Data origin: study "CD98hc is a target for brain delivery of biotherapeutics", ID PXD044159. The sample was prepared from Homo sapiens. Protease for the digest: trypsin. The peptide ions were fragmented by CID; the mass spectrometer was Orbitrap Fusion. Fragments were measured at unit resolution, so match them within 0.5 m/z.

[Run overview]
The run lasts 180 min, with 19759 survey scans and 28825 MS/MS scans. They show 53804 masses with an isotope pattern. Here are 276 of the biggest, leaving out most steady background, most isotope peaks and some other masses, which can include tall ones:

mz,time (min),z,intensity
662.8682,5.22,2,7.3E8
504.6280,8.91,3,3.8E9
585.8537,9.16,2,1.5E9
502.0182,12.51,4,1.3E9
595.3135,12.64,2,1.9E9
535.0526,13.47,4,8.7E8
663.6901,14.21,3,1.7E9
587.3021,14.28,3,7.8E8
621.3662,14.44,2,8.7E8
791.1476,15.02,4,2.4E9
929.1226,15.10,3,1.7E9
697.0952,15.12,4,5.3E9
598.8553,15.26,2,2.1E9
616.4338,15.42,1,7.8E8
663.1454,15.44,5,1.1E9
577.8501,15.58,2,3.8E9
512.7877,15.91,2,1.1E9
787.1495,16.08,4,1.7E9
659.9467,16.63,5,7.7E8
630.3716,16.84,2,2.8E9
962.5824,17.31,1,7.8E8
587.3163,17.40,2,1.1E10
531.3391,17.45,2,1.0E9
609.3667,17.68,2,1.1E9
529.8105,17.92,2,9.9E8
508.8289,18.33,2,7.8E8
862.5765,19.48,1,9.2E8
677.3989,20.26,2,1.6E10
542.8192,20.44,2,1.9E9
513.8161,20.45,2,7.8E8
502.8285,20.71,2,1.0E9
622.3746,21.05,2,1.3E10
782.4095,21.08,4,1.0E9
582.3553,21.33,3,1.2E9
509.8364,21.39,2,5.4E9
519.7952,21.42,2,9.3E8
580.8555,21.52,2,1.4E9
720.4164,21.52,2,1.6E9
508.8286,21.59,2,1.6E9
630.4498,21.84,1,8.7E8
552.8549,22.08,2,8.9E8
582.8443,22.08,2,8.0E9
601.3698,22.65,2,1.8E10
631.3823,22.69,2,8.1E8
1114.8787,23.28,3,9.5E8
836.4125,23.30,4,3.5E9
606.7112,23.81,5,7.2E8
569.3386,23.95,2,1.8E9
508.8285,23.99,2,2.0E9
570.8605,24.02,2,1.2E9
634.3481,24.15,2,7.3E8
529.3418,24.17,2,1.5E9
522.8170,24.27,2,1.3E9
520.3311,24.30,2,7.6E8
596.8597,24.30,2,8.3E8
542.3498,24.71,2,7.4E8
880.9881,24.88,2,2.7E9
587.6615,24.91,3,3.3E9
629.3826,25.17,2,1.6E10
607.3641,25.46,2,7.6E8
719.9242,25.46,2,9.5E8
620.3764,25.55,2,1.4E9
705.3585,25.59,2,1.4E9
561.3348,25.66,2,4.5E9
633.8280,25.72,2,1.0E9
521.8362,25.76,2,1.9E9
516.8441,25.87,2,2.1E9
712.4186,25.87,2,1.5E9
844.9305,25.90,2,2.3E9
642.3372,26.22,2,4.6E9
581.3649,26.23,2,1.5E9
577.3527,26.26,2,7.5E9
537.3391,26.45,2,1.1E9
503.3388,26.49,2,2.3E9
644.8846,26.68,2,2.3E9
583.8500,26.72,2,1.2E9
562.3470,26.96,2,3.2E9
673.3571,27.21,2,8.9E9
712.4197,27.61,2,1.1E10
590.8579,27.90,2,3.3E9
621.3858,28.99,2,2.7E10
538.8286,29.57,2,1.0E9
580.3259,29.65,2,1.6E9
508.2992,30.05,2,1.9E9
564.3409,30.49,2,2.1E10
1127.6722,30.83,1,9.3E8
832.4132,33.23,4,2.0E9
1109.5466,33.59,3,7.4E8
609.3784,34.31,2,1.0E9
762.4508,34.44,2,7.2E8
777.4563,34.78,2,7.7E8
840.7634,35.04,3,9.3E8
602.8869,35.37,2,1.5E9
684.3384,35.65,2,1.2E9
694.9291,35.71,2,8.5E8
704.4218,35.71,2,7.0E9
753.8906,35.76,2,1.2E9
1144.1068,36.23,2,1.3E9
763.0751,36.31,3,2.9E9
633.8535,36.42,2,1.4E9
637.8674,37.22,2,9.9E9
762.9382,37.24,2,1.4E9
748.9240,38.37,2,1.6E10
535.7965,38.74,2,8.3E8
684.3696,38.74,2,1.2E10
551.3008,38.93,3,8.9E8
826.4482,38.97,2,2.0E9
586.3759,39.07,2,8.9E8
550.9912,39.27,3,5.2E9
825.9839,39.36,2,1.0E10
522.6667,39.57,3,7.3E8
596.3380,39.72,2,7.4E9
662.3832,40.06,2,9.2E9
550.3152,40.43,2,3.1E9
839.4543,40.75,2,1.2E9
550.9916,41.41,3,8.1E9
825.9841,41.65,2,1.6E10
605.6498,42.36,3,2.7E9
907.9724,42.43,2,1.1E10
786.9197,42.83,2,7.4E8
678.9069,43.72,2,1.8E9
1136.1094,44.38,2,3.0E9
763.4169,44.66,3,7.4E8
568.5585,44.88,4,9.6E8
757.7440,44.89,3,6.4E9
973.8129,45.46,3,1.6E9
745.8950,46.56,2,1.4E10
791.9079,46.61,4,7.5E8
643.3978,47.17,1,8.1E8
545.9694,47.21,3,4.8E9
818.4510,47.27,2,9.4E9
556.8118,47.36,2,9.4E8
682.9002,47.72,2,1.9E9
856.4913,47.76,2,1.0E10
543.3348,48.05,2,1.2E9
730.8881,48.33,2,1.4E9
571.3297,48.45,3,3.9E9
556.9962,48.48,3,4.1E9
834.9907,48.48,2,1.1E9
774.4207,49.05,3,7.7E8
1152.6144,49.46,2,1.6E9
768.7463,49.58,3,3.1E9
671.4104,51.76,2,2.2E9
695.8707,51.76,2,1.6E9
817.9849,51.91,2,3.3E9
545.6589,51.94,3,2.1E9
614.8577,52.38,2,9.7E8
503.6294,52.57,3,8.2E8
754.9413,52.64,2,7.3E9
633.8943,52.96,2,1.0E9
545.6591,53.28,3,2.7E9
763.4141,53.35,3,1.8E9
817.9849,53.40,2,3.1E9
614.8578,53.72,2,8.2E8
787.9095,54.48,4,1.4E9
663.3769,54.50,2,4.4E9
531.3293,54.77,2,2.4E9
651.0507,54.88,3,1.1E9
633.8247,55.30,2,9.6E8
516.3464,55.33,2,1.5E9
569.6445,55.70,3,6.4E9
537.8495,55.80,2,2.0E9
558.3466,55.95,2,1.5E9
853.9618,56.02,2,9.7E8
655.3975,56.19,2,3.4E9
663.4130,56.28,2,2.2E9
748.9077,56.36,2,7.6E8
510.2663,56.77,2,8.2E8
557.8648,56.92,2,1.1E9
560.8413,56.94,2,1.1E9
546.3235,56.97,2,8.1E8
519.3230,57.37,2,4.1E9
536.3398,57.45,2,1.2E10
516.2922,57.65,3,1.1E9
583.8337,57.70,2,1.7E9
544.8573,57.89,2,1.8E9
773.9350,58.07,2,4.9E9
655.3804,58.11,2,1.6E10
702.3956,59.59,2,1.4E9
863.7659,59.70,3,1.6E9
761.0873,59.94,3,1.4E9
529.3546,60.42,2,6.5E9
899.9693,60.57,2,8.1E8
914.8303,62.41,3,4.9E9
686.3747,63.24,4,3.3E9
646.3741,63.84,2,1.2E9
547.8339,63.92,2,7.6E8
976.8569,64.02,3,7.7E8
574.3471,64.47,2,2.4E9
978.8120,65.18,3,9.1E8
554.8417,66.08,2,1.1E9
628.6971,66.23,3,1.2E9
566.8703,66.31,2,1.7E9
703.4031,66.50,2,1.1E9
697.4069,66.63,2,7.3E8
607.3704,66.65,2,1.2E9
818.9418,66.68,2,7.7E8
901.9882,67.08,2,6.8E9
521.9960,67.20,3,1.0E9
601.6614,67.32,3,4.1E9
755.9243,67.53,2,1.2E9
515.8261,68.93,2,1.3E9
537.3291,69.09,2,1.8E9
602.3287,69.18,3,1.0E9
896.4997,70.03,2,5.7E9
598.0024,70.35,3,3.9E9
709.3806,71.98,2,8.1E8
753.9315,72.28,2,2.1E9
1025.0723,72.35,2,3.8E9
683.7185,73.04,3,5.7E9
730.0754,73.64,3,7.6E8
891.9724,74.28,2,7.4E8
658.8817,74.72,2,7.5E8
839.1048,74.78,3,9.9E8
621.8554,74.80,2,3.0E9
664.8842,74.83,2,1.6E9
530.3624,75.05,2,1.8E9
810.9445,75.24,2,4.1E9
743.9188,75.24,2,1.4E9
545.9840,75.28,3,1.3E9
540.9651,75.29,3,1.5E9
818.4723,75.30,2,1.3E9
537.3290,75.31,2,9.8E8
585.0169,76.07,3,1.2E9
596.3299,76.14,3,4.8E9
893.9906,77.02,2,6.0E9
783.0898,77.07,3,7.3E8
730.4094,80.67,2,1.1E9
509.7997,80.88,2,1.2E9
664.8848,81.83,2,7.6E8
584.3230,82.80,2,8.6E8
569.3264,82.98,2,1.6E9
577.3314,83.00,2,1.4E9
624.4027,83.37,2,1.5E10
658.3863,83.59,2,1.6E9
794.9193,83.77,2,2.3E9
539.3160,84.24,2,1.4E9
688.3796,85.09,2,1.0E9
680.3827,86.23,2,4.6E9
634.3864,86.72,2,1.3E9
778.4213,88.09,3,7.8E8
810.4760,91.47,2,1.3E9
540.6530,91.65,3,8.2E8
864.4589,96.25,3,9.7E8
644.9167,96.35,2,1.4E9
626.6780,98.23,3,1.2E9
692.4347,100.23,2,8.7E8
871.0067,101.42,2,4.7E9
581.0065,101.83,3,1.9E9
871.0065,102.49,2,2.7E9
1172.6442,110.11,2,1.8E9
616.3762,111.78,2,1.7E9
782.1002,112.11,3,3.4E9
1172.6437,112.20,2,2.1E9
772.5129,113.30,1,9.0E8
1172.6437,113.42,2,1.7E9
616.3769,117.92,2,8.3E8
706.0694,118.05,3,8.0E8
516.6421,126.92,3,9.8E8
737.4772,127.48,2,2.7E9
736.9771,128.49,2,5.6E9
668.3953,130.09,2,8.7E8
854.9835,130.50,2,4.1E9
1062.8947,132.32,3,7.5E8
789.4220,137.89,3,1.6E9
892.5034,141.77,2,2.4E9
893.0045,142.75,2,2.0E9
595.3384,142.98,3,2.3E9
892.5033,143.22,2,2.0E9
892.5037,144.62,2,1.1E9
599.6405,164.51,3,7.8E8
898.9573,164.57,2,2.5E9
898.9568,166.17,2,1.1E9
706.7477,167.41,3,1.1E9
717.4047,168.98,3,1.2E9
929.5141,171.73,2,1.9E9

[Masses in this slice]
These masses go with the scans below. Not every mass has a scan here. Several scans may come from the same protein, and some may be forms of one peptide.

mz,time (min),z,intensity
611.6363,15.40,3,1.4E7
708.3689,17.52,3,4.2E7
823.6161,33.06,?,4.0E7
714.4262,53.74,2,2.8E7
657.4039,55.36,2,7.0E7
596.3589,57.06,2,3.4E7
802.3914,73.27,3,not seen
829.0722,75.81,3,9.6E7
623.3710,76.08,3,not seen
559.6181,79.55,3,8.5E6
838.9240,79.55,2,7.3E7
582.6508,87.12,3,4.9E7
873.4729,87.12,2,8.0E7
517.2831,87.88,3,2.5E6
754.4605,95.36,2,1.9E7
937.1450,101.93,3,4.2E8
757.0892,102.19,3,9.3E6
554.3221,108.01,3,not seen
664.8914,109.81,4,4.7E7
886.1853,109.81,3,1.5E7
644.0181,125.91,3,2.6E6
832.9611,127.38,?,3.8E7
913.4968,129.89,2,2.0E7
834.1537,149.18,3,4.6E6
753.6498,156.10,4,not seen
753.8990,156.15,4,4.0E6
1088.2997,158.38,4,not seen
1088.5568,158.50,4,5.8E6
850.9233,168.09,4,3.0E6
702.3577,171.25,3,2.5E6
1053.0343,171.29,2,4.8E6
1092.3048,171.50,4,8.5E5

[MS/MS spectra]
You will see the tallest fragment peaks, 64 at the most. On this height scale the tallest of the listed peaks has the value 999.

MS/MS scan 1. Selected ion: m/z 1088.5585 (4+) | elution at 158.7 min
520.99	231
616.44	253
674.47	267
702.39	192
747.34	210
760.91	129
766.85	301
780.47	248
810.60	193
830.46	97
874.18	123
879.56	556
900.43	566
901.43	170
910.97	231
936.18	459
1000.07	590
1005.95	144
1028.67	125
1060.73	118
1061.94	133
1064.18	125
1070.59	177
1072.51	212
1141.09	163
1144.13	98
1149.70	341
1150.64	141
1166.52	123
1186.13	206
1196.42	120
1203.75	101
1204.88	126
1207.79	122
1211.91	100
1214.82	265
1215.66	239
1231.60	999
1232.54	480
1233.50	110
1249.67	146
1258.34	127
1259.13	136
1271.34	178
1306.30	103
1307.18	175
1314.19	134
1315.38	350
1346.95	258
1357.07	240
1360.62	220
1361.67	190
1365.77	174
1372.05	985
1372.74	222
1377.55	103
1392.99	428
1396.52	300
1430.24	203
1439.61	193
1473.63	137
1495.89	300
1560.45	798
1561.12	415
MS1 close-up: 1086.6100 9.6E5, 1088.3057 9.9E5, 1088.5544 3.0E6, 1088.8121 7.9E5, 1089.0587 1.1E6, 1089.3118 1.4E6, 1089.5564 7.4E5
Sequence: [TMT6plex]-GDVFVPMESRPDVVLQGNQMSITFLEPAYPTPGHVHR picked at isotope +1 (prob. 85%)
Source protein: Laminin subunit alpha-5 (LAMA5, O15230)
Ions assigned: y11^2 (616.44), b10^2 (674.47), y6 (702.39), b5 (747.34), b12^2 (780.47), b14^2 (879.56), y8 (900.43), y8 M+1 (901.43), b15^2 (936.18), b16^2 (1000.07), b17^2 (1028.67), b19^2 (1149.70), y11 (1231.60), y11 M+1 (1232.54), b22-18^2 (1306.30), b34^3 (1314.19), b22^2 (1315.38), y24^2 (1346.95), y12 (1360.62), y12 M+1 (1361.67), b23^2 (1365.77), b36^3 (1392.99), y25^2 (1396.52), b24-18^2 (1430.24), b24^2 (1439.61), y13 (1473.63), b25^2 (1495.89), b26^2 (1560.45)

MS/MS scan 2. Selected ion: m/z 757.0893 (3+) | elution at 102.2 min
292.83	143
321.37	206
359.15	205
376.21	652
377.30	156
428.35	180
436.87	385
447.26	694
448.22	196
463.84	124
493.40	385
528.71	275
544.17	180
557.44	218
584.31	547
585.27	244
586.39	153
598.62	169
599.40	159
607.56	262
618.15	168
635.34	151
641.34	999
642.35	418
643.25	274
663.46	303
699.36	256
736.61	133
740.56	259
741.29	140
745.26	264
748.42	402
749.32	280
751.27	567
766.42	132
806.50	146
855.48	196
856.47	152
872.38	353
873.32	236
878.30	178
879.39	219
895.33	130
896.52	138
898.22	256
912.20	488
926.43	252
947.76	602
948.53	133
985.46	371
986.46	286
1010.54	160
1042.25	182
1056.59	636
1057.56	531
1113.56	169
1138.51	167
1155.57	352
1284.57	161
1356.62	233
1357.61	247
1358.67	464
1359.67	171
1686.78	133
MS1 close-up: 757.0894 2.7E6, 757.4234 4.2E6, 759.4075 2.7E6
Sequence: [TMT6plex]-DQASQLLAGTEATLGHAK[TMT6plex] (prob. 99%)
Source protein: Laminin subunit alpha-5 (LAMA5, O15230)
Ions assigned: y3^2 (292.83), y4^2 (321.37), y1-17 (359.15), y1 (376.21), y1 M+1 (377.30), y6^2 (428.35), b6^2 (436.87), y2 (447.26), y2 M+1 (448.22), y7^2 (463.84), b7^2 (493.40), b8^2 or y8^2 (528.71), b3 (544.17), b9^2 (557.44), y3 (584.31), y3 M+1 (585.27), y10^2 (607.56), y4 (641.34), y4 M+1 (642.35), b11-18^2 (663.46), y12^2 (699.36), b5-18 (741.29), p-18^3 (751.27), y6 (855.48), b6 (872.38), b6 M+1 (873.32), b16^2 (912.20), y7 (926.43), b17^2 (947.76), b7 (985.46), b7 M+1 (986.46), b8 (1056.59), b8 M+1 (1057.56), b9 (1113.56), y11 (1284.57)

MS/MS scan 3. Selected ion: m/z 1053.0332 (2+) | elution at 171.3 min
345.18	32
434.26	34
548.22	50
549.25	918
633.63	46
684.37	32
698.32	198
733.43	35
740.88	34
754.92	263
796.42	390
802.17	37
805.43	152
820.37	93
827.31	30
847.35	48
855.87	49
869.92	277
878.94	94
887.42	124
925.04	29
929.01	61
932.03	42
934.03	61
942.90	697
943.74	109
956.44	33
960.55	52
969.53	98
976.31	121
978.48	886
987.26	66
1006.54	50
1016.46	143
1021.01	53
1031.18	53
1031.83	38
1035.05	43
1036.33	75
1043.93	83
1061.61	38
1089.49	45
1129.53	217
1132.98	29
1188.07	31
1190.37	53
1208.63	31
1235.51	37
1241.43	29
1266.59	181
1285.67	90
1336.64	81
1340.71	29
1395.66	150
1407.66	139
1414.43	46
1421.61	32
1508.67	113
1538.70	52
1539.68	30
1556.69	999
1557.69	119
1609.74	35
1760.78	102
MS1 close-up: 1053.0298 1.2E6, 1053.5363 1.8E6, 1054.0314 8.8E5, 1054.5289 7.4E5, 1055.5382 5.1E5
Sequence: [TMT6plex]-GFDPSSPVLHELTFQAM (prob. 99%)
Source protein: Syntaxin-binding protein 1 (STXBP1, P61764)
Ions assigned: b2 (434.26), b3 (549.25), b11^2 (698.32), b5 (733.43), b12^2 (754.92), b13-18^2 (796.42), b13^2 (805.43), b6 (820.37), y15-18^2 (827.31), b14-18^2 (869.92), b14^2 (878.94), b15^2 (942.90), b16-18^2 (969.53), y8 (976.31), b16^2 (978.48), b8 (1016.46), p-18^2 (1043.93), y9 (1089.49), b9 (1129.53), b10 (1266.59), y11 (1285.67), b11 (1395.66), b12 (1508.67), y14-18 (1538.70), y14 (1556.69), y14 M+1 (1557.69), b13 (1609.74)

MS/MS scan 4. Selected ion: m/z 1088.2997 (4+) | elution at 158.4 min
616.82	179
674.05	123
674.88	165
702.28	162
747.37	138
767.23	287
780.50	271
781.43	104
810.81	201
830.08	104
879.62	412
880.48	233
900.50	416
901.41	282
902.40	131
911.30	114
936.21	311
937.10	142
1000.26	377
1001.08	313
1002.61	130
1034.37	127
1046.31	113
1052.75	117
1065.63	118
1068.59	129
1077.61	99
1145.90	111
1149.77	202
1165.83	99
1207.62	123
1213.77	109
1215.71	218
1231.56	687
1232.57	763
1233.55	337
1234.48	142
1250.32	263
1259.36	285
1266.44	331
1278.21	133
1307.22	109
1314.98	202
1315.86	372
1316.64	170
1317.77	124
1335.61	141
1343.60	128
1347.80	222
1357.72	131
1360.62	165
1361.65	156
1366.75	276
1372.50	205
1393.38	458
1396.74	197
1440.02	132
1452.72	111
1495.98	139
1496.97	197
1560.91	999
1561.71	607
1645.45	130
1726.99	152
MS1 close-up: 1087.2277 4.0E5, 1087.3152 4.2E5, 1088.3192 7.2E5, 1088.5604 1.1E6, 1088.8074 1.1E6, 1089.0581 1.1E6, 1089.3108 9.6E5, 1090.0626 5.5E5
Sequence: [TMT6plex]-GDVFVPMESRPDVVLQGNQMSITFLEPAYPTPGHVHR (prob. 90%)
Source protein: Laminin subunit alpha-5 (LAMA5, O15230)
Ions assigned: y6 (702.28), b5 (747.37), b12^2 (780.50), b13^2 (830.08), b14^2 (879.62), y8 (900.50), y8 M+1 (901.41), b15^2 (936.21), b16^2 (1000.26), b19^2 (1149.77), y11 (1231.56), y12-17 (1343.60), b10 (1347.80), y12 (1360.62), y12 M+1 (1361.65), b25^2 (1495.98)

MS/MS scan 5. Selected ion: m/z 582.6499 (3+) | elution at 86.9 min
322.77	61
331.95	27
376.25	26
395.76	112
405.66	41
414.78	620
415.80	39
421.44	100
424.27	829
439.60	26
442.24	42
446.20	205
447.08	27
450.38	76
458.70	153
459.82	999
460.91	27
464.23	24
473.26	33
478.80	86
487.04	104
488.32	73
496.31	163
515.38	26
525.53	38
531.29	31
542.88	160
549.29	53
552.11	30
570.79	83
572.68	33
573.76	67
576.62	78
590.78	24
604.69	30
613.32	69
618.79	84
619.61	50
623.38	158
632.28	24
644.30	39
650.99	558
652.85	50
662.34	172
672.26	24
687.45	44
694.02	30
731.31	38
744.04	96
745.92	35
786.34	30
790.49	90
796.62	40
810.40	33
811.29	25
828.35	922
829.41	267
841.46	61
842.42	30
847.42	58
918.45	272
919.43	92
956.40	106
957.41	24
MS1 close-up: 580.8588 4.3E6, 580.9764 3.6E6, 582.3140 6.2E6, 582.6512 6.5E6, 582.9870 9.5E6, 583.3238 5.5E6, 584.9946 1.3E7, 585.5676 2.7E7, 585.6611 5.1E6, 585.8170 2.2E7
Sequence: [TMT6plex]-AFTIQGAPSDSGPLR (prob. 99%)
Source protein: Amphiphysin (AMPH, P49418)
Ions assigned: b5^2 (395.76), y8^2 (414.78), y4-18 or b6^2 (424.27), y4 (442.24), b7^2 (459.82), y10^2 (478.80), b3-18 (531.29), y11^2 or b9-18^2 (542.88), b3 (549.29), b4 (662.34), y7 (731.31), b14^2 (786.34), b5 (790.49), y8 (828.35), b6 (847.42), b7 (918.45), b7 M+1 (919.43), y10 (956.40), y10 M+1 (957.41)

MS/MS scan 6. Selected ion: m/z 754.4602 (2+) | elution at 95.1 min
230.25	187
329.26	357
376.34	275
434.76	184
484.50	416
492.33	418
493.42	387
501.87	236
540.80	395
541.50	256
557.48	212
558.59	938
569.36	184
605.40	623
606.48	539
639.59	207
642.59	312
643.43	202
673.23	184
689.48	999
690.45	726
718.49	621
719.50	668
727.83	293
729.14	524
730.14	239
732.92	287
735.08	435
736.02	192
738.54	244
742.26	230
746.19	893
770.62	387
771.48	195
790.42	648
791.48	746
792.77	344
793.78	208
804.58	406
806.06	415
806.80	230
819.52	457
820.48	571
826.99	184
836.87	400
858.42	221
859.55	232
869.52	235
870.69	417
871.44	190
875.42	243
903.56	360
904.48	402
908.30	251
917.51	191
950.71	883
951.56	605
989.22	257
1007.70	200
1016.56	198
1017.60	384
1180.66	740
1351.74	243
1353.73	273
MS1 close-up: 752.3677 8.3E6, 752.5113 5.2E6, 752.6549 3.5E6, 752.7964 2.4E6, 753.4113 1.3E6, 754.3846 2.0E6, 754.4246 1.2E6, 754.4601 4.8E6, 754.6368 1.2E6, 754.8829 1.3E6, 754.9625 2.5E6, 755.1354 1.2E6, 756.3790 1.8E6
Sequence: [TMT6plex]-VYLITPSEK[TMT6plex] (prob. 99%)
Source protein: Syntaxin-binding protein 1 (STXBP1, P61764)
Ions assigned: b1 (329.26), y1 (376.34), b2 (492.33), b3 (605.40), y4 (689.48), b4 (718.49), y5 (790.42), b5 (819.52), y6 (903.56), y7 (1016.56)

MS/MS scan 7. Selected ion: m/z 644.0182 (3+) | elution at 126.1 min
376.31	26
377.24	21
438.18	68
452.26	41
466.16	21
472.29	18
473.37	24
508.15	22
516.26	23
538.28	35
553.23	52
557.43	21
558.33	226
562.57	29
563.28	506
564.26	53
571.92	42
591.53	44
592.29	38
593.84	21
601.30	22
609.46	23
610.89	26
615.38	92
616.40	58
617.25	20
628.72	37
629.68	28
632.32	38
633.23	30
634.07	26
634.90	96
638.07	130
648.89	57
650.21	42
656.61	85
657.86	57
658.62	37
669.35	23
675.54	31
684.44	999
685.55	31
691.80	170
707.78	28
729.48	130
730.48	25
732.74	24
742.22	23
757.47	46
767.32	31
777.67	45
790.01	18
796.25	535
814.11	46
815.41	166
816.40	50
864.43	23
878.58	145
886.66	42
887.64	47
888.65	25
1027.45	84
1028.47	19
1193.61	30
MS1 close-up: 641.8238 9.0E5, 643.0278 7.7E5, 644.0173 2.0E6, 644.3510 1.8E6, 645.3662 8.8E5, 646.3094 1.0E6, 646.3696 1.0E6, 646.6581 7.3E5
Sequence: [TMT6plex]-FAN[Deamidated]SPRPDLWVLER (prob. 99%)
Source protein: Laminin subunit alpha-5 (LAMA5, O15230) (or a close relative)
Ions assigned: y4 (516.26), b8^2 (558.33), b3 (563.28), b3 M+1 (564.26), p-18^3 (638.07), b4 (650.21), y11^2 (684.44), b10^2 (707.78), b5-18 (729.48), b5-18 M+1 (730.48), b11^2 (757.47), y6 (815.41), y6 M+1 (816.40), b13^2 (878.58), y8 (1027.45), y8 M+1 (1028.47)

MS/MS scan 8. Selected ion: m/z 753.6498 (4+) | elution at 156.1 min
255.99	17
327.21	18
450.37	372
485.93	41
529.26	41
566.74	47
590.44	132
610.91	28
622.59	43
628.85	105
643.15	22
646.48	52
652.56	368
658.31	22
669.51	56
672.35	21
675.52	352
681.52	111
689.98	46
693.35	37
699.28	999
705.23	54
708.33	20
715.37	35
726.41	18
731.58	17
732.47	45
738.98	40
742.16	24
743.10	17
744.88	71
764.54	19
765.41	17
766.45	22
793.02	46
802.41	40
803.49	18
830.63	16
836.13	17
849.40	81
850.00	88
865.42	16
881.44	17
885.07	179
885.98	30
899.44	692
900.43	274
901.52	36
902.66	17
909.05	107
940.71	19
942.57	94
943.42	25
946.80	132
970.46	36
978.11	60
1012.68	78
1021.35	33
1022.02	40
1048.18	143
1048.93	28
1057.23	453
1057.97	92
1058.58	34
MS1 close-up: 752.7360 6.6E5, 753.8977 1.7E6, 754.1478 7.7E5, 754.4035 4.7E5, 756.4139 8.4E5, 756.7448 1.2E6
Sequence: [TMT6plex]-TLSELMSQTGHLGLAN[Deamidated]ASAPSGEQLLR (prob. 75%) / [TMT6plex]-TLSELMSQTGHLGLANASAPSGEQLLR picked at isotope +1 (prob. 5%) / [TMT6plex]-TLSELMSQ[Deamidated]TGHLGLANASAPSGEQLLR (prob. 5%)
Source protein: Laminin subunit alpha-5 (LAMA5, O15230)
Ions assigned, taking the likeliest candidate: y8^2 (450.37), y9^2 (485.93), y5 (658.31), y6 (715.37), b13^2 (793.02), y7 (802.41), y7 M+1 (803.49), b14^2 (849.40), b15^2 (885.07), y8 (899.44), y8 M+1 (900.43), b16^2 (942.57), y19^2 (946.80), y9 (970.46), b17^2 (978.11), b19-18^2 (1048.18), b19^2 (1057.23)

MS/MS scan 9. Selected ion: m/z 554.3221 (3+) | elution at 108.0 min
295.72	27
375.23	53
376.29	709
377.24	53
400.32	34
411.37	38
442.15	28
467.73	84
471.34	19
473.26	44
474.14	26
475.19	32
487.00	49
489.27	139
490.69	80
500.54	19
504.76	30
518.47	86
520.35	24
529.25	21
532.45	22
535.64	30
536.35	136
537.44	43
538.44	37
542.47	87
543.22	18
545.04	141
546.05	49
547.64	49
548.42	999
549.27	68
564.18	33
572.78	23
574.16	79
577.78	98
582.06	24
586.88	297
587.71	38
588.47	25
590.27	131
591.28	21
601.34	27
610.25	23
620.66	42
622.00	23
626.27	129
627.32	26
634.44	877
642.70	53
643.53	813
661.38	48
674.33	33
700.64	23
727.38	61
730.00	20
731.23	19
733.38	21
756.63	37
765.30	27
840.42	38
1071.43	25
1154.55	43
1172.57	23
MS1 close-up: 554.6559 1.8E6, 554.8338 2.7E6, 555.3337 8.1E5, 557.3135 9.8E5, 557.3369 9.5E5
Sequence: LAEQIATLC[Carbamidomethyl]ATLK[TMT6plex] (prob. 99%)
Source protein: Syntaxin-binding protein 1 (STXBP1, P61764)
Ions assigned: y1 (376.29), y1 M+1 (377.24), b4 (442.15), y6^2 (467.73), y2-18 (471.34), y2 (489.27), y7^2 (518.47), b10^2 (536.35), y8-18^2 (545.04), p-18^3 (548.42), b11-18^2 (577.78), b11^2 (586.88), y3 (590.27), y3 M+1 (591.28), b6 (626.27), b6 M+1 (627.32), b12-18^2 (634.44), b12^2 (643.53), y4 (661.38), y10^2 (674.33), b7 (727.38), b8 (840.42), b10 (1071.43), b11-18 (1154.55), b11 (1172.57)

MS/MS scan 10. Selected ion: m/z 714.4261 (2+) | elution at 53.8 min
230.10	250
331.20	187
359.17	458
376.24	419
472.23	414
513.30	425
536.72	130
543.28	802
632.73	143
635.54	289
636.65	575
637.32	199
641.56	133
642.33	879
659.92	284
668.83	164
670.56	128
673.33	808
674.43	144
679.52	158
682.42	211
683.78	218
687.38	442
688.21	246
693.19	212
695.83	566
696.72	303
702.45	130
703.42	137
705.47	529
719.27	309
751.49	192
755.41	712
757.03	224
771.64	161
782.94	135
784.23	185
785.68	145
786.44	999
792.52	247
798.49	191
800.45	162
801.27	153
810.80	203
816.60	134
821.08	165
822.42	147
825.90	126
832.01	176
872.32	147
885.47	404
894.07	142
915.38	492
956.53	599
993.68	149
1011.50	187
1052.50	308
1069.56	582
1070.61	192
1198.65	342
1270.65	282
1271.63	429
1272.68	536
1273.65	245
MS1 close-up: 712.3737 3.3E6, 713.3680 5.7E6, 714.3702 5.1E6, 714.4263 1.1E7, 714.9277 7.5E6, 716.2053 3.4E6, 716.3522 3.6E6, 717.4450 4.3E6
Sequence: [TMT6plex]-EIAVLC[Carbamidomethyl]HK[TMT6plex] (prob. 99%)
Source protein: Amphiphysin (AMPH, P49418)
Ions assigned: a1 (331.20), b1 (359.17), y1 (376.24), b2 (472.23), y2 (513.30), b3 (543.28), b4 (642.33), y3 (673.33), y3 M+1 (674.43), p-18^2 (705.47), b5 (755.41), y4 (786.44), y5 (885.47), b6 (915.38), y6 (956.53), b7 (1052.50), y7 (1069.56), y7 M+1 (1070.61)

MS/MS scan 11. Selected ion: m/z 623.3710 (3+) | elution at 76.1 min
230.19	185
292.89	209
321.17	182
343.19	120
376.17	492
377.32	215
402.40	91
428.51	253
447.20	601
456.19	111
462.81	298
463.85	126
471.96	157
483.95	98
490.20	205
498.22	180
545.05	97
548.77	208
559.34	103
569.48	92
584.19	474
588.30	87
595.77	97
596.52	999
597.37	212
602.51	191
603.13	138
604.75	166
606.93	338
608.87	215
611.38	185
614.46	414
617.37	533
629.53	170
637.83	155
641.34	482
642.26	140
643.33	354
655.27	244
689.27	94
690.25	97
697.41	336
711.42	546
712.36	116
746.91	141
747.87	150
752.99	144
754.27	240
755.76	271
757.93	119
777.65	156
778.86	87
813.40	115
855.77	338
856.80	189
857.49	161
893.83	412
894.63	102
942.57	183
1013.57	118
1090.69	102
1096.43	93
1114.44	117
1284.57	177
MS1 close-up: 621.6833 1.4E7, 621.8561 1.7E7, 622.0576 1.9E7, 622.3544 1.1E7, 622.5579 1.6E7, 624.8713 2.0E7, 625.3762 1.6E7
Against scan 2, this peptide measures about 401.15 Da lighter. The peaks in common include that scan's y1, y2, y4 and y4^2. Moved by the same mass, divided by the ion's charge: scan 2's b8 to 655.27 (b4 here), b16^2 to 711.42 (b12^2 here).
Sequence: [TMT6plex]-QLLAGTEATLGHAK[TMT6plex] (prob. 99%)
Source protein: Laminin subunit alpha-5 (LAMA5, O15230)
Ions assigned: y4^2 (321.17), y1 (376.17), y2 (447.20), b7-18^2 (462.81), b7^2 (471.96), b9-18^2 (548.77), y3 or b3 (584.19), y10^2 (606.93), b10^2 (614.46), p-18^3 (617.37), y4 (641.34), y4 M+1 (642.26), y11^2 or b11^2 (643.33), b4 (655.27), b12^2 (711.42), b13^2 or y13-18^2 (746.91), y5 (754.27), y13^2 (755.76), b6 (813.40), b7 (942.57), b8 (1013.57), b9 (1114.44), y11 or b11 (1284.57)

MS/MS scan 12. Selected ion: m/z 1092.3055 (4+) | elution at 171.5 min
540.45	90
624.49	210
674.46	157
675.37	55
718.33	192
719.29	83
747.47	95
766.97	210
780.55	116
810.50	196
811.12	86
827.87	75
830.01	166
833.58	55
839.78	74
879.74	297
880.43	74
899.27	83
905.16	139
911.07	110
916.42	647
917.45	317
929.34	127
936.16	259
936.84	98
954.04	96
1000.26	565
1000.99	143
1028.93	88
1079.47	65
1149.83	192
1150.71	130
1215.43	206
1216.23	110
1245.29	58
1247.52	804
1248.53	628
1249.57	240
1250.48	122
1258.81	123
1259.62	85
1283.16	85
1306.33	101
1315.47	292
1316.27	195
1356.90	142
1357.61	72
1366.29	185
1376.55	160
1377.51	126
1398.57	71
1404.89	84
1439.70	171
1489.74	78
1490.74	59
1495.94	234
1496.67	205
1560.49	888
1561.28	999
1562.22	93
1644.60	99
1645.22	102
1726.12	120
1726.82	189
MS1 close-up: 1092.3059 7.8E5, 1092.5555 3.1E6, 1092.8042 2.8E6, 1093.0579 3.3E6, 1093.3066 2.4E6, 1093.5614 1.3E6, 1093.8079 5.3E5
Compared with scan 4, the neutral mass is about 16.02 Da heavier. Shared peaks include scan 4's b5, b12^2, b13^2, b14^2, b15^2, b16^2, b19^2 and b25^2. Moved by the same mass: that scan's y6 to 718.33, y8 to 916.42, y11 to 1247.52, y12 to 1376.55.
Sequence: [TMT6plex]-GDVFVPMESRPDVVLQGNQMSITFLEPAYPTP[Oxidation]GHVHR (prob. 75%)
Source protein: Laminin subunit alpha-5 (LAMA5, O15230), if the peptide is right
Ions assigned: y9^2 (540.45), y11^2 (624.49), b10^2 (674.46), y6 (718.33), y6 M+1 (719.29), b5 (747.47), b12^2 (780.55), b13^2 (830.01), b14^2 (879.74), y8 (916.42), y8 M+1 (917.45), b15^2 (936.16), b16^2 (1000.26), y9 (1079.47), b19^2 (1149.83), b20^2 (1215.43), y11 (1247.52), b21^2 (1258.81), b22-18^2 (1306.33), b22^2 (1315.47), y12 (1376.55), y12 M+1 (1377.51), b24^2 (1439.70), y13 (1489.74), y13 M+1 (1490.74), b25^2 (1495.94), b26^2 (1560.49), b28^2 (1644.60), b29^2 (1726.12)

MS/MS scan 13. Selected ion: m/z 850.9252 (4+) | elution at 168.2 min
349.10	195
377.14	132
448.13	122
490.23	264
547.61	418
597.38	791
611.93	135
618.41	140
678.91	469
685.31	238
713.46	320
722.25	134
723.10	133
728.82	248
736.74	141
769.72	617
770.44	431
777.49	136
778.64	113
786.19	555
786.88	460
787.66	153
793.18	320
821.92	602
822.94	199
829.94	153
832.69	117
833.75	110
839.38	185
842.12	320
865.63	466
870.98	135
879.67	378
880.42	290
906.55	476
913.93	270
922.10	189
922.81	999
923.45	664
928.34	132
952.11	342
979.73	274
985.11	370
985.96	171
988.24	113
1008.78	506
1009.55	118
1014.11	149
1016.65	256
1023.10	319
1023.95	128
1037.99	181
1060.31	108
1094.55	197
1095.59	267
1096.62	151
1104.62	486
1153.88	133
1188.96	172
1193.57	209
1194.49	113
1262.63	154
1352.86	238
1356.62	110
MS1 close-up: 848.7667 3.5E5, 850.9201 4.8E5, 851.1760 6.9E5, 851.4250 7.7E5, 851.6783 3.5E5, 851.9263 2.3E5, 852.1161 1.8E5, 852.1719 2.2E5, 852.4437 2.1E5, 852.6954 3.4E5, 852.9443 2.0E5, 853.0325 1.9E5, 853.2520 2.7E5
Sequence: [TMT6plex]-FLPYESQVYSLDSADSFQSFYSPHK[TMT6plex] (prob. 99%)
Source protein: Syntaxin-binding protein 1 (STXBP1, P61764)
Ions assigned: a1 or y4^2 (349.10), b1 (377.14), b2 (490.23), y8^2 (611.93), y9^2 (685.31), y18^3 (769.72), y12^2 (821.92), y13^2 (865.63), b13-18^2 (870.98), b5 or b13^2 (879.67), b14-18^2 (906.55), y14^2 (922.81), y15^2 (979.73), y24^3 (1008.78), y16-18^2 (1014.11), b16^2 (1016.65), y16^2 (1023.10), y7 or b7 (1094.55), y17^2 (1104.62), y18^2 or b18^2 (1153.88), b8 (1193.57), b8 M+1 (1194.49), b21^2 (1352.86), b9 (1356.62)

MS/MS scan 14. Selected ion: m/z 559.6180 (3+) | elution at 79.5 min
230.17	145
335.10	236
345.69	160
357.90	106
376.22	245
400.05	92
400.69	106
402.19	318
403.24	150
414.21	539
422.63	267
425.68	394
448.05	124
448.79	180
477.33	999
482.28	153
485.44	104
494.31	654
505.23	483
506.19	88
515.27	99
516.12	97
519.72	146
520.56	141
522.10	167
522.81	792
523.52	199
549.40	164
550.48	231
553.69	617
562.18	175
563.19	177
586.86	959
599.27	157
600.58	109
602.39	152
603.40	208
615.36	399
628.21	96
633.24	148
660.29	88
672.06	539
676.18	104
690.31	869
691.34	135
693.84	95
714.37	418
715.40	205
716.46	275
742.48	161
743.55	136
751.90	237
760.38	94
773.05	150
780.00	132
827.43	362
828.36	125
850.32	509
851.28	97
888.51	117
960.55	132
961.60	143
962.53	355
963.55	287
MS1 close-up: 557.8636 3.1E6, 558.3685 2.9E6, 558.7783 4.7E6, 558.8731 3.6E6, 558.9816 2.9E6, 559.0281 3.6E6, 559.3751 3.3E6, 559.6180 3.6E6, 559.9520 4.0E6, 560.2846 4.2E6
Sequence: [TMT6plex]-GALDQLC[Carbamidomethyl]GAGGLC[Carbamidomethyl]R (prob. 99%)
Source protein: Laminin subunit alpha-5 (LAMA5, O15230)
Ions assigned: y2 (335.10), y7^2 (345.69), y8^2 (425.68), y9^2 (482.28), b7^2 (494.31), y4 (505.23), y4 M+1 (506.19), b8^2 (522.81), b9-18^2 (549.40), p-18^3 (553.69), y5 (562.18), b10^2 (586.86), b11^2 (615.36), y6 (633.24), y12^2 (660.29), b12^2 (672.06), y7 (690.31), y7 M+1 (691.34), b5 (714.37), b5 M+1 (715.40), b13^2 (751.90), b6 (827.43), b6 M+1 (828.36), y8 (850.32), y8 M+1 (851.28)

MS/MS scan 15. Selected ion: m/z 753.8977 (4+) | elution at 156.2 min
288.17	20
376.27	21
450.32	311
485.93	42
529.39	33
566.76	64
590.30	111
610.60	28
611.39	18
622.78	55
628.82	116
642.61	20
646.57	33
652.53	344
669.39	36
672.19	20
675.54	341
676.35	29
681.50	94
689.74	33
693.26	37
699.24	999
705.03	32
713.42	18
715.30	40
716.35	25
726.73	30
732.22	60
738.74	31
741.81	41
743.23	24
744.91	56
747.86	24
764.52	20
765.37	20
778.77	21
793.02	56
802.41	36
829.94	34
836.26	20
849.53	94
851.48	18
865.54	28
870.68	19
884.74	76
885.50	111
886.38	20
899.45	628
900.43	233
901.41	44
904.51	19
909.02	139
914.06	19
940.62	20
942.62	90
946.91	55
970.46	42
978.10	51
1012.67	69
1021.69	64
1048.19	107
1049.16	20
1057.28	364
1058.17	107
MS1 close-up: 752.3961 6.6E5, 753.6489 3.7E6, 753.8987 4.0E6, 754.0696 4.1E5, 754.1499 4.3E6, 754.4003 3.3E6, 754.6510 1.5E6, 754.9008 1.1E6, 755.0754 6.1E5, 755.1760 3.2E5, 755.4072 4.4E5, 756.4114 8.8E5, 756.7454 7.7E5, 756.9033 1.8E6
Sequence: [TMT6plex]-TLSELMSQTGHLGLAN[Deamidated]ASAPSGEQLLR picked at isotope +1 (prob. 85%)
Source protein: Laminin subunit alpha-5 (LAMA5, O15230)
Ions assigned: y2 (288.17), y8^2 (450.32), y6 (715.30), b13^2 (793.02), y7 (802.41), b14^2 (849.53), y8 (899.45), y8 M+1 (900.43), b6 (904.51), b16^2 (942.62), y9 (970.46), b17^2 (978.10), b18^2 (1021.69), b19-18^2 (1048.19), b19^2 (1057.28)

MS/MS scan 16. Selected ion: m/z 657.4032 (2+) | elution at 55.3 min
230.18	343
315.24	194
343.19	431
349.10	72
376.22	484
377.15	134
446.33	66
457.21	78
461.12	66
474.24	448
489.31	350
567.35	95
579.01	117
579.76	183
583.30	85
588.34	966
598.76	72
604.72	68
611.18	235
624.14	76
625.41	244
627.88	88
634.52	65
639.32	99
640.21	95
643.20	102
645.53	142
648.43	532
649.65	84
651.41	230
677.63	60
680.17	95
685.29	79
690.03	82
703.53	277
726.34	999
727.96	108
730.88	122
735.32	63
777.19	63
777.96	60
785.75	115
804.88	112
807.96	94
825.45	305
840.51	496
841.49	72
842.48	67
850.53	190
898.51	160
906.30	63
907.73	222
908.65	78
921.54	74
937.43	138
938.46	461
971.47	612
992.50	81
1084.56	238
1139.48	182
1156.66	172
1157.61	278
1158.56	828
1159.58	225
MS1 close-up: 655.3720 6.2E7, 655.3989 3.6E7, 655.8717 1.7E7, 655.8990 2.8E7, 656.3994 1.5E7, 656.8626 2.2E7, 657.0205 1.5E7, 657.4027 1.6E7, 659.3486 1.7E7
Sequence: [TMT6plex]-IMHDVIK[TMT6plex] (prob. 99%)
Source protein: Syntaxin-binding protein 1 (STXBP1, P61764)
Ions assigned: a1 (315.24), b1 (343.19), y1 (376.22), y1 M+1 (377.15), a2 (446.33), b2-17 (457.21), b2 (474.24), y2 (489.31), a3 (583.30), y3 (588.34), b3 (611.18), p-18^2 (648.43), y4-18 (685.29), y4 (703.53), b4 (726.34), b5 (825.45), y5 (840.51), y5 M+1 (841.49), b6 (938.46), y6 (971.47)

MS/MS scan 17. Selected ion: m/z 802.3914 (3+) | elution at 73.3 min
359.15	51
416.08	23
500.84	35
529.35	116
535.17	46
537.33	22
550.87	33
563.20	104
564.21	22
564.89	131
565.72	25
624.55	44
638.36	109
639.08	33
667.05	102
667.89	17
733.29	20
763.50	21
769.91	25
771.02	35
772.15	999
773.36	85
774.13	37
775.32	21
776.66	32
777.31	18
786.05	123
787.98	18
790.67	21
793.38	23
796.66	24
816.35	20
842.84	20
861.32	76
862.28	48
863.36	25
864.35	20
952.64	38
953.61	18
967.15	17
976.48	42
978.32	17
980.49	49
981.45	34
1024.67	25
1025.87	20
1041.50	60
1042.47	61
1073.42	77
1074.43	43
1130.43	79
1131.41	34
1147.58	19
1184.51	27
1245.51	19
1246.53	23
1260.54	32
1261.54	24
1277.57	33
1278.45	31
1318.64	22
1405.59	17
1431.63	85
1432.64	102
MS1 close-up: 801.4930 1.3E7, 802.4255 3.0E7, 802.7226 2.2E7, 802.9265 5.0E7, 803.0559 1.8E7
Sequence: [TMT6plex]-VSC[Carbamidomethyl]ISSHGAFGPN[Deamidated]SAAC[Carbamidomethyl]LPSR (prob. 95%)
Source protein: Laminin subunit alpha-5 (LAMA5, O15230)
Ions assigned: y3 (359.15), b2 (416.08), b7^2 (500.84), b8^2 (529.35), y10^2 (537.33), b9^2 (564.89), b10^2 (638.36), b11^2 (667.05), y15^2 (772.15), b14^2 (816.35), b15-18^2 (842.84), y8 (861.32), y8 M+1 (862.28), y9 (976.48), y10 (1073.42), y10 M+1 (1074.43), y11 (1130.43), y11 M+1 (1131.41), y12 (1277.57), y12 M+1 (1278.45), y14 (1405.59)

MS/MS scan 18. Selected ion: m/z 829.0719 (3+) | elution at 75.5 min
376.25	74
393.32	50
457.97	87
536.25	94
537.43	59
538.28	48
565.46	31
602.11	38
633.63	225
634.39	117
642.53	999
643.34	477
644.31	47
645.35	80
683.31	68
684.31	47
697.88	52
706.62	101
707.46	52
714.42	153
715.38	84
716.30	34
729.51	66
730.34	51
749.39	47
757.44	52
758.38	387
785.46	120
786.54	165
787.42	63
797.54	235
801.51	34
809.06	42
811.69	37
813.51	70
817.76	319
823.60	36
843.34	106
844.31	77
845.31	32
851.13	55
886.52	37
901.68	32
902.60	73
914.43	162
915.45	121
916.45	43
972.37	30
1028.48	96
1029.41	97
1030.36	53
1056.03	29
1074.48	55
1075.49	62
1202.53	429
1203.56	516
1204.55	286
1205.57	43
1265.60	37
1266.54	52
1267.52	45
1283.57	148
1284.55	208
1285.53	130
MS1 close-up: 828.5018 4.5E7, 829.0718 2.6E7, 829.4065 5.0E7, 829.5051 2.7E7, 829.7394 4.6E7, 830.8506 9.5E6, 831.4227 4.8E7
Sequence: [TMT6plex]-GTLGGVAEC[Carbamidomethyl]QPGTGQC[Carbamidomethyl]FC[Carbamidomethyl]K[TMT6plex] (prob. 99%)
Source protein: Laminin subunit alpha-5 (LAMA5, O15230)
Ions assigned: y1 (376.25), b8^2 (457.97), y2 (536.25), y9^2 (642.53), y3 (683.31), y10^2 (706.62), b6 (714.42), b6 M+1 (715.38), b13^2 (729.51), a7 (757.44), b14^2 (758.38), b7 (785.46), y11^2 (786.54), y4 (843.34), b8 (914.43), b8 M+1 (915.45), y6 (1028.48), b9 (1074.48), b10 (1202.53), y9-18 (1265.60), y9-17 (1266.54), y9-17 M+1 (1267.52), y9 (1283.57)

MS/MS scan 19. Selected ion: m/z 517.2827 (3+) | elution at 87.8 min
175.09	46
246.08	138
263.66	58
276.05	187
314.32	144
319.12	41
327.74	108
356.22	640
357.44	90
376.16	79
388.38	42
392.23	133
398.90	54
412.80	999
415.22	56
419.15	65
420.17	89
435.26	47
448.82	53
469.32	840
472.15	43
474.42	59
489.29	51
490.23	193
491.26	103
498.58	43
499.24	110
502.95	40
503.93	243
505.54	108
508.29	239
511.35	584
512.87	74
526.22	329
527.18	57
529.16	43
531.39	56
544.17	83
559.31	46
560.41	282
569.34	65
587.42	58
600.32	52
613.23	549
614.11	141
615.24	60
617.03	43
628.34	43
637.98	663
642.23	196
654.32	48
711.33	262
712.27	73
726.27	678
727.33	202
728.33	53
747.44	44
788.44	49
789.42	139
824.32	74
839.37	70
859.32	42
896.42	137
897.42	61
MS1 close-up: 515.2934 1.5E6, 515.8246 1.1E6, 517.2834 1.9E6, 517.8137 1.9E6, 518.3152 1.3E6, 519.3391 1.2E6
Sequence: [TMT6plex]-APQQGLLSLHPC[Carbamidomethyl] (prob. 99%)
Source protein: Laminin subunit alpha-5 (LAMA5, O15230)
Ions assigned: y2 (276.05), b4^2 (327.74), b5^2 (356.22), b6^2 (412.80), y7^2 (420.17), y8^2 (448.82), b7^2 (469.32), b8-18^2 or y9-18^2 (503.93), b3-18 (508.29), p-18^3 (511.35), y4 or b3 (526.22), b9-18^2 (560.41), b9^2 (569.34), y5 (613.23), y5 M+1 (614.11), b10^2 (637.98), b4 (654.32), b5 (711.33), b5 M+1 (712.27), y6 (726.27), y6 M+1 (727.33), y7 (839.37), y8 (896.42), y8 M+1 (897.42)

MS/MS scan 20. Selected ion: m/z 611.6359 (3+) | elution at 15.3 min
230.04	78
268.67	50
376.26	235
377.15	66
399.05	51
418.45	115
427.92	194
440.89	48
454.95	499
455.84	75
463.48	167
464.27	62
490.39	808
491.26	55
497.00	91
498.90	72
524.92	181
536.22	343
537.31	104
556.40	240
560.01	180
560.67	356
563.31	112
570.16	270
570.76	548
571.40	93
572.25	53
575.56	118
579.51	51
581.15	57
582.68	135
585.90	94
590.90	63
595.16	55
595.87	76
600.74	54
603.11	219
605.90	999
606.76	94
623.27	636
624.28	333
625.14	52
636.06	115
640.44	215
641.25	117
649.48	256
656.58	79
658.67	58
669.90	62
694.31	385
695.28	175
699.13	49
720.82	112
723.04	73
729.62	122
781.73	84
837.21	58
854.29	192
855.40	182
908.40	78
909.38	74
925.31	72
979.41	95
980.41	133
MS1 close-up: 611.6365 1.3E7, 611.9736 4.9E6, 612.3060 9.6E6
Sequence: [TMT6plex]-PHVC[Carbamidomethyl]GQAC[Carbamidomethyl]ASC[Carbamidomethyl]K[TMT6plex] (prob. 99%)
Source protein: Laminin subunit alpha-5 (LAMA5, O15230)
Ions assigned: y2^2 (268.67), y1 (376.26), y1 M+1 (377.15), y5^2 (427.92), b6^2 (454.95), y6^2 (463.48), b7^2 (490.39), y2 (536.22), y2 M+1 (537.31), b3 (563.31), b8^2 (570.76), y3 (623.27), y3 M+1 (624.28), y9^2 (636.06), b10-18^2 (640.44), b10^2 (649.48), y4 (694.31), y4 M+1 (695.28), b11^2 (729.62), y5 (854.29), b6 (908.40), y6 (925.31), b7 (979.41)

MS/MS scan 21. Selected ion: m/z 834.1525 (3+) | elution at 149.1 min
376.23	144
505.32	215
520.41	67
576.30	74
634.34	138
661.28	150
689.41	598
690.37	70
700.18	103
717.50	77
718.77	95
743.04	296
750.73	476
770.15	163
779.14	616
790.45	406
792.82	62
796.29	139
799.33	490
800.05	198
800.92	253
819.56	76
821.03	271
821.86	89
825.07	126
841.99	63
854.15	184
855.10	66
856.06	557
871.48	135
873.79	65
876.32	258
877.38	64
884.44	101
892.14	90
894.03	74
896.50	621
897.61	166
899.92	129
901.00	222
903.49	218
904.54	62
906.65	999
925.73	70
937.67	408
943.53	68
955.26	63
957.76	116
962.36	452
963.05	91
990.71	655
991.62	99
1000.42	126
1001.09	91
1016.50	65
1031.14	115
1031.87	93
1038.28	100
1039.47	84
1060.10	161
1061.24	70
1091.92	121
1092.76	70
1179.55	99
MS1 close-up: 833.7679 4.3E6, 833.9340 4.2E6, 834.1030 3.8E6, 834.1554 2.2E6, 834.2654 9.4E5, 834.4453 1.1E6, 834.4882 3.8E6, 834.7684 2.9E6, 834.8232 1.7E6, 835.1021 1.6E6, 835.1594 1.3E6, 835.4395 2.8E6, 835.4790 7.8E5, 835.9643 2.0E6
Compared with scan 6, the neutral mass is about 992.53 Da heavier. Recurring here: scan 6's y1, y4, y5, y6 and y7.
Sequence: [TMT6plex]-REPLPSLEAVYLITPSEK[TMT6plex] (prob. 99%)
Source protein: Syntaxin-binding protein 1 (STXBP1, P61764)
Ions assigned: y1 (376.23), y2 (505.32), b8^2 (576.30), b10^2 (661.28), y4 (689.41), y4 M+1 (690.37), b11^2 (743.04), y5 (790.45), b12^2 (799.33), b13^2 (856.06), y6 (903.49), y6 M+1 (904.54), b14^2 (906.65), b15^2 (955.26), y7 (1016.50), y8 (1179.55)

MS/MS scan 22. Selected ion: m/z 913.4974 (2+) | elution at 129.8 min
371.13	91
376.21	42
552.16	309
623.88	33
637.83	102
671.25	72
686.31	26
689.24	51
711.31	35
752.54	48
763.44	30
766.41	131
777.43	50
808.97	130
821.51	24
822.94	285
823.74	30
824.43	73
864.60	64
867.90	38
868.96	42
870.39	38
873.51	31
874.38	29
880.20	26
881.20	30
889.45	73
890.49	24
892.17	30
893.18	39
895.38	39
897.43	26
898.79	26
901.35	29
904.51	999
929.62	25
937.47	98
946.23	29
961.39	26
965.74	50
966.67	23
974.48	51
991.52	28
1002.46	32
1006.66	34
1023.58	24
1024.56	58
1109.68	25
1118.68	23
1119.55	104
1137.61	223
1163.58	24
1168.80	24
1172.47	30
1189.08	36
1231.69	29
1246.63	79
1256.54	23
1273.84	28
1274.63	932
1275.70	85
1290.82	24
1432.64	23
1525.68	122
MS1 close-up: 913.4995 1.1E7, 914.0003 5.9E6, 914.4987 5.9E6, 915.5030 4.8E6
Compared with scan 19, the neutral mass is about 276.15 Da heavier. The peaks in common include scan 19's b5 and b10^2. Shifted by that mass: that scan's y2 to 552.16 (y4 here), y5 to 889.45 (y7 here), y6 to 1002.46 (y8 here), y8 to 1172.47 (y10 here).
Sequence: [TMT6plex]-APQQGLLSLHPC[Carbamidomethyl]LY (prob. 99%)
Source protein: Laminin subunit alpha-5 (LAMA5, O15230)
Ions assigned: y4 (552.16), b10^2 (637.83), y5-18 (671.25), y5 (689.24), b5 (711.31), y13^2 (763.44), b12^2 (766.41), b13^2 (822.94), b6 (824.43), y7 (889.45), y7 M+1 (890.49), p-18^2 (904.51), b7 (937.47), y8 (1002.46), b8-18 (1006.66), b8 (1024.56), b9-18 (1119.55), b9 (1137.61), y10 (1172.47), b10 (1274.63), b10 M+1 (1275.70), y13 (1525.68)

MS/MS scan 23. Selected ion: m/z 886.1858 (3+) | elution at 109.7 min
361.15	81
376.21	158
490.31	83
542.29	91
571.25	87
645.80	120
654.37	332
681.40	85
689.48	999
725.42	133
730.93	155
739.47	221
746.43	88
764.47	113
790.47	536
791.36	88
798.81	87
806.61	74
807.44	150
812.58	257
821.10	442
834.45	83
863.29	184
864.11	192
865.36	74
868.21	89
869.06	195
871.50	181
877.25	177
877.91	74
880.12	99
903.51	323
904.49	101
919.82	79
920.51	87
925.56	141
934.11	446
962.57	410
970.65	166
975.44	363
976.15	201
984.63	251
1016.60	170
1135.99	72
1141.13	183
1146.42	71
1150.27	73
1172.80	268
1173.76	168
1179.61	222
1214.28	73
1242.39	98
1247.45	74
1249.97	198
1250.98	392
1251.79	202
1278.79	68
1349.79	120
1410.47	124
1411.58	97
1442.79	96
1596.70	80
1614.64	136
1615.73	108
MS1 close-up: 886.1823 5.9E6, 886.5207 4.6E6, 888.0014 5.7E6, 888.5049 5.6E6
Relative to scan 21, this peptide measures about 156.10 Da heavier. Recurring here: that scan's y1, y4, y5, y6, y7 and y8. Moved by the same mass, divided by the ion's charge: scan 21's b8^2 to 654.37 (b9^2 here), b10^2 to 739.47 (b11^2 here), b11^2 to 821.10 (b12^2 here), b13^2 to 934.11 (b14^2 here).
Sequence: [TMT6plex]-RREPLPSLEAVYLITPSEK[TMT6plex] (prob. 99%)
Source protein: Syntaxin-binding protein 1 (STXBP1, P61764)
Ions assigned: y1 (376.21), b2 (542.29), b9^2 (654.37), y4 (689.48), b11^2 (739.47), y5 (790.47), y5 M+1 (791.36), b12^2 (821.10), b13^2 (877.91), y6 (903.51), y6 M+1 (904.49), b14^2 (934.11), b15^2 or y16-18^2 (984.63), y7 (1016.60), y18^2 (1135.99), b18^2 (1141.13), y8 (1179.61), y9 (1278.79), y10 (1349.79)

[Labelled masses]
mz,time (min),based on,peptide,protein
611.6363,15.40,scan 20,[TMT6plex]-PHVC[Carbamidomethyl]GQAC[Carbamidomethyl]ASC[Carbamidomethyl]K[TMT6plex],LAMA5
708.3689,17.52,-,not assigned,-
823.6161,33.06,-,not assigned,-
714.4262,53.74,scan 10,[TMT6plex]-EIAVLC[Carbamidomethyl]HK[TMT6plex],AMPH
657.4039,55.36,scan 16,[TMT6plex]-IMHDVIK[TMT6plex],STXBP1
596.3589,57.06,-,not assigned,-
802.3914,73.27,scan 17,[TMT6plex]-VSC[Carbamidomethyl]ISSHGAFGPN[Deamidated]SAAC[Carbamidomethyl]LPSR,LAMA5
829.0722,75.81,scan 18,[TMT6plex]-GTLGGVAEC[Carbamidomethyl]QPGTGQC[Carbamidomethyl]FC[Carbamidomethyl]K[TMT6plex],LAMA5
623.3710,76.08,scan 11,[TMT6plex]-QLLAGTEATLGHAK[TMT6plex],LAMA5
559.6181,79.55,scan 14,[TMT6plex]-GALDQLC[Carbamidomethyl]GAGGLC[Carbamidomethyl]R,LAMA5
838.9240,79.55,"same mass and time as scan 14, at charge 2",[TMT6plex]-GALDQLC[Carbamidomethyl]GAGGLC[Carbamidomethyl]R,LAMA5
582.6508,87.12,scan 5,[TMT6plex]-AFTIQGAPSDSGPLR,AMPH
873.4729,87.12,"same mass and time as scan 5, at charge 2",[TMT6plex]-AFTIQGAPSDSGPLR,AMPH
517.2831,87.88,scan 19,[TMT6plex]-APQQGLLSLHPC[Carbamidomethyl],LAMA5
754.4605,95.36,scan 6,[TMT6plex]-VYLITPSEK[TMT6plex],STXBP1
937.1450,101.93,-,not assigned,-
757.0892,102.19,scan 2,[TMT6plex]-DQASQLLAGTEATLGHAK[TMT6plex],LAMA5
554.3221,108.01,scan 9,LAEQIATLC[Carbamidomethyl]ATLK[TMT6plex],STXBP1
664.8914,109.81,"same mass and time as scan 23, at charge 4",[TMT6plex]-RREPLPSLEAVYLITPSEK[TMT6plex],STXBP1
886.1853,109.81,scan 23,[TMT6plex]-RREPLPSLEAVYLITPSEK[TMT6plex],STXBP1
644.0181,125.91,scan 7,[TMT6plex]-FAN[Deamidated]SPRPDLWVLER,LAMA5 (or a close relative)
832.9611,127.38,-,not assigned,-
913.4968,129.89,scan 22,[TMT6plex]-APQQGLLSLHPC[Carbamidomethyl]LY,LAMA5
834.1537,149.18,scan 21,[TMT6plex]-REPLPSLEAVYLITPSEK[TMT6plex],STXBP1
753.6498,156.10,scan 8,[TMT6plex]-TLSELMSQTGHLGLAN[Deamidated]ASAPSGEQLLR (modification uncertain),LAMA5
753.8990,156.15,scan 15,[TMT6plex]-TLSELMSQTGHLGLAN[Deamidated]ASAPSGEQLLR picked at isotope +1,LAMA5
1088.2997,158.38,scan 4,[TMT6plex]-GDVFVPMESRPDVVLQGNQMSITFLEPAYPTPGHVHR,LAMA5
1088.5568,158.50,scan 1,[TMT6plex]-GDVFVPMESRPDVVLQGNQMSITFLEPAYPTPGHVHR picked at isotope +1,LAMA5
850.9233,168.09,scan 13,[TMT6plex]-FLPYESQVYSLDSADSFQSFYSPHK[TMT6plex],STXBP1
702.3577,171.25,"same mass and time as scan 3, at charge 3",[TMT6plex]-GFDPSSPVLHELTFQAM,STXBP1
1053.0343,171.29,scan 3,[TMT6plex]-GFDPSSPVLHELTFQAM,STXBP1
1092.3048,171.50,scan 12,[TMT6plex]-GDVFVPMESRPDVVLQGNQMSITFLEPAYPTP[Oxidation]GHVHR (uncertain),"LAMA5, if the peptide is right"

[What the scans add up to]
- Scans 1, 2, 4, 7, 8, 11, 14, 15, 17, 18, 19, 20 and 22: 11 peptides of Laminin subunit alpha-5 (LAMA5, O15230). These scans cover residues 161-174, 638-651, 782-812, 1134-1147, 1204-1224, 1723-1759, 2259-2276 and 2288-2314 of its 3695 residues. 1 of the peptides could also come from a close relative. Scan 12 may belong here too.
- Scans 3, 6, 9, 13, 16, 21 and 23: 7 peptides of Syntaxin-binding protein 1 (STXBP1, P61764). These scans cover residues 14-20, 64-82, 137-161, 172-184 and 236-252 of its 594 residues.
- Scans 5 and 10: 2 peptides of Amphiphysin (AMPH, P49418). These scans cover residues 219-226 and 242-256 of its 695 residues.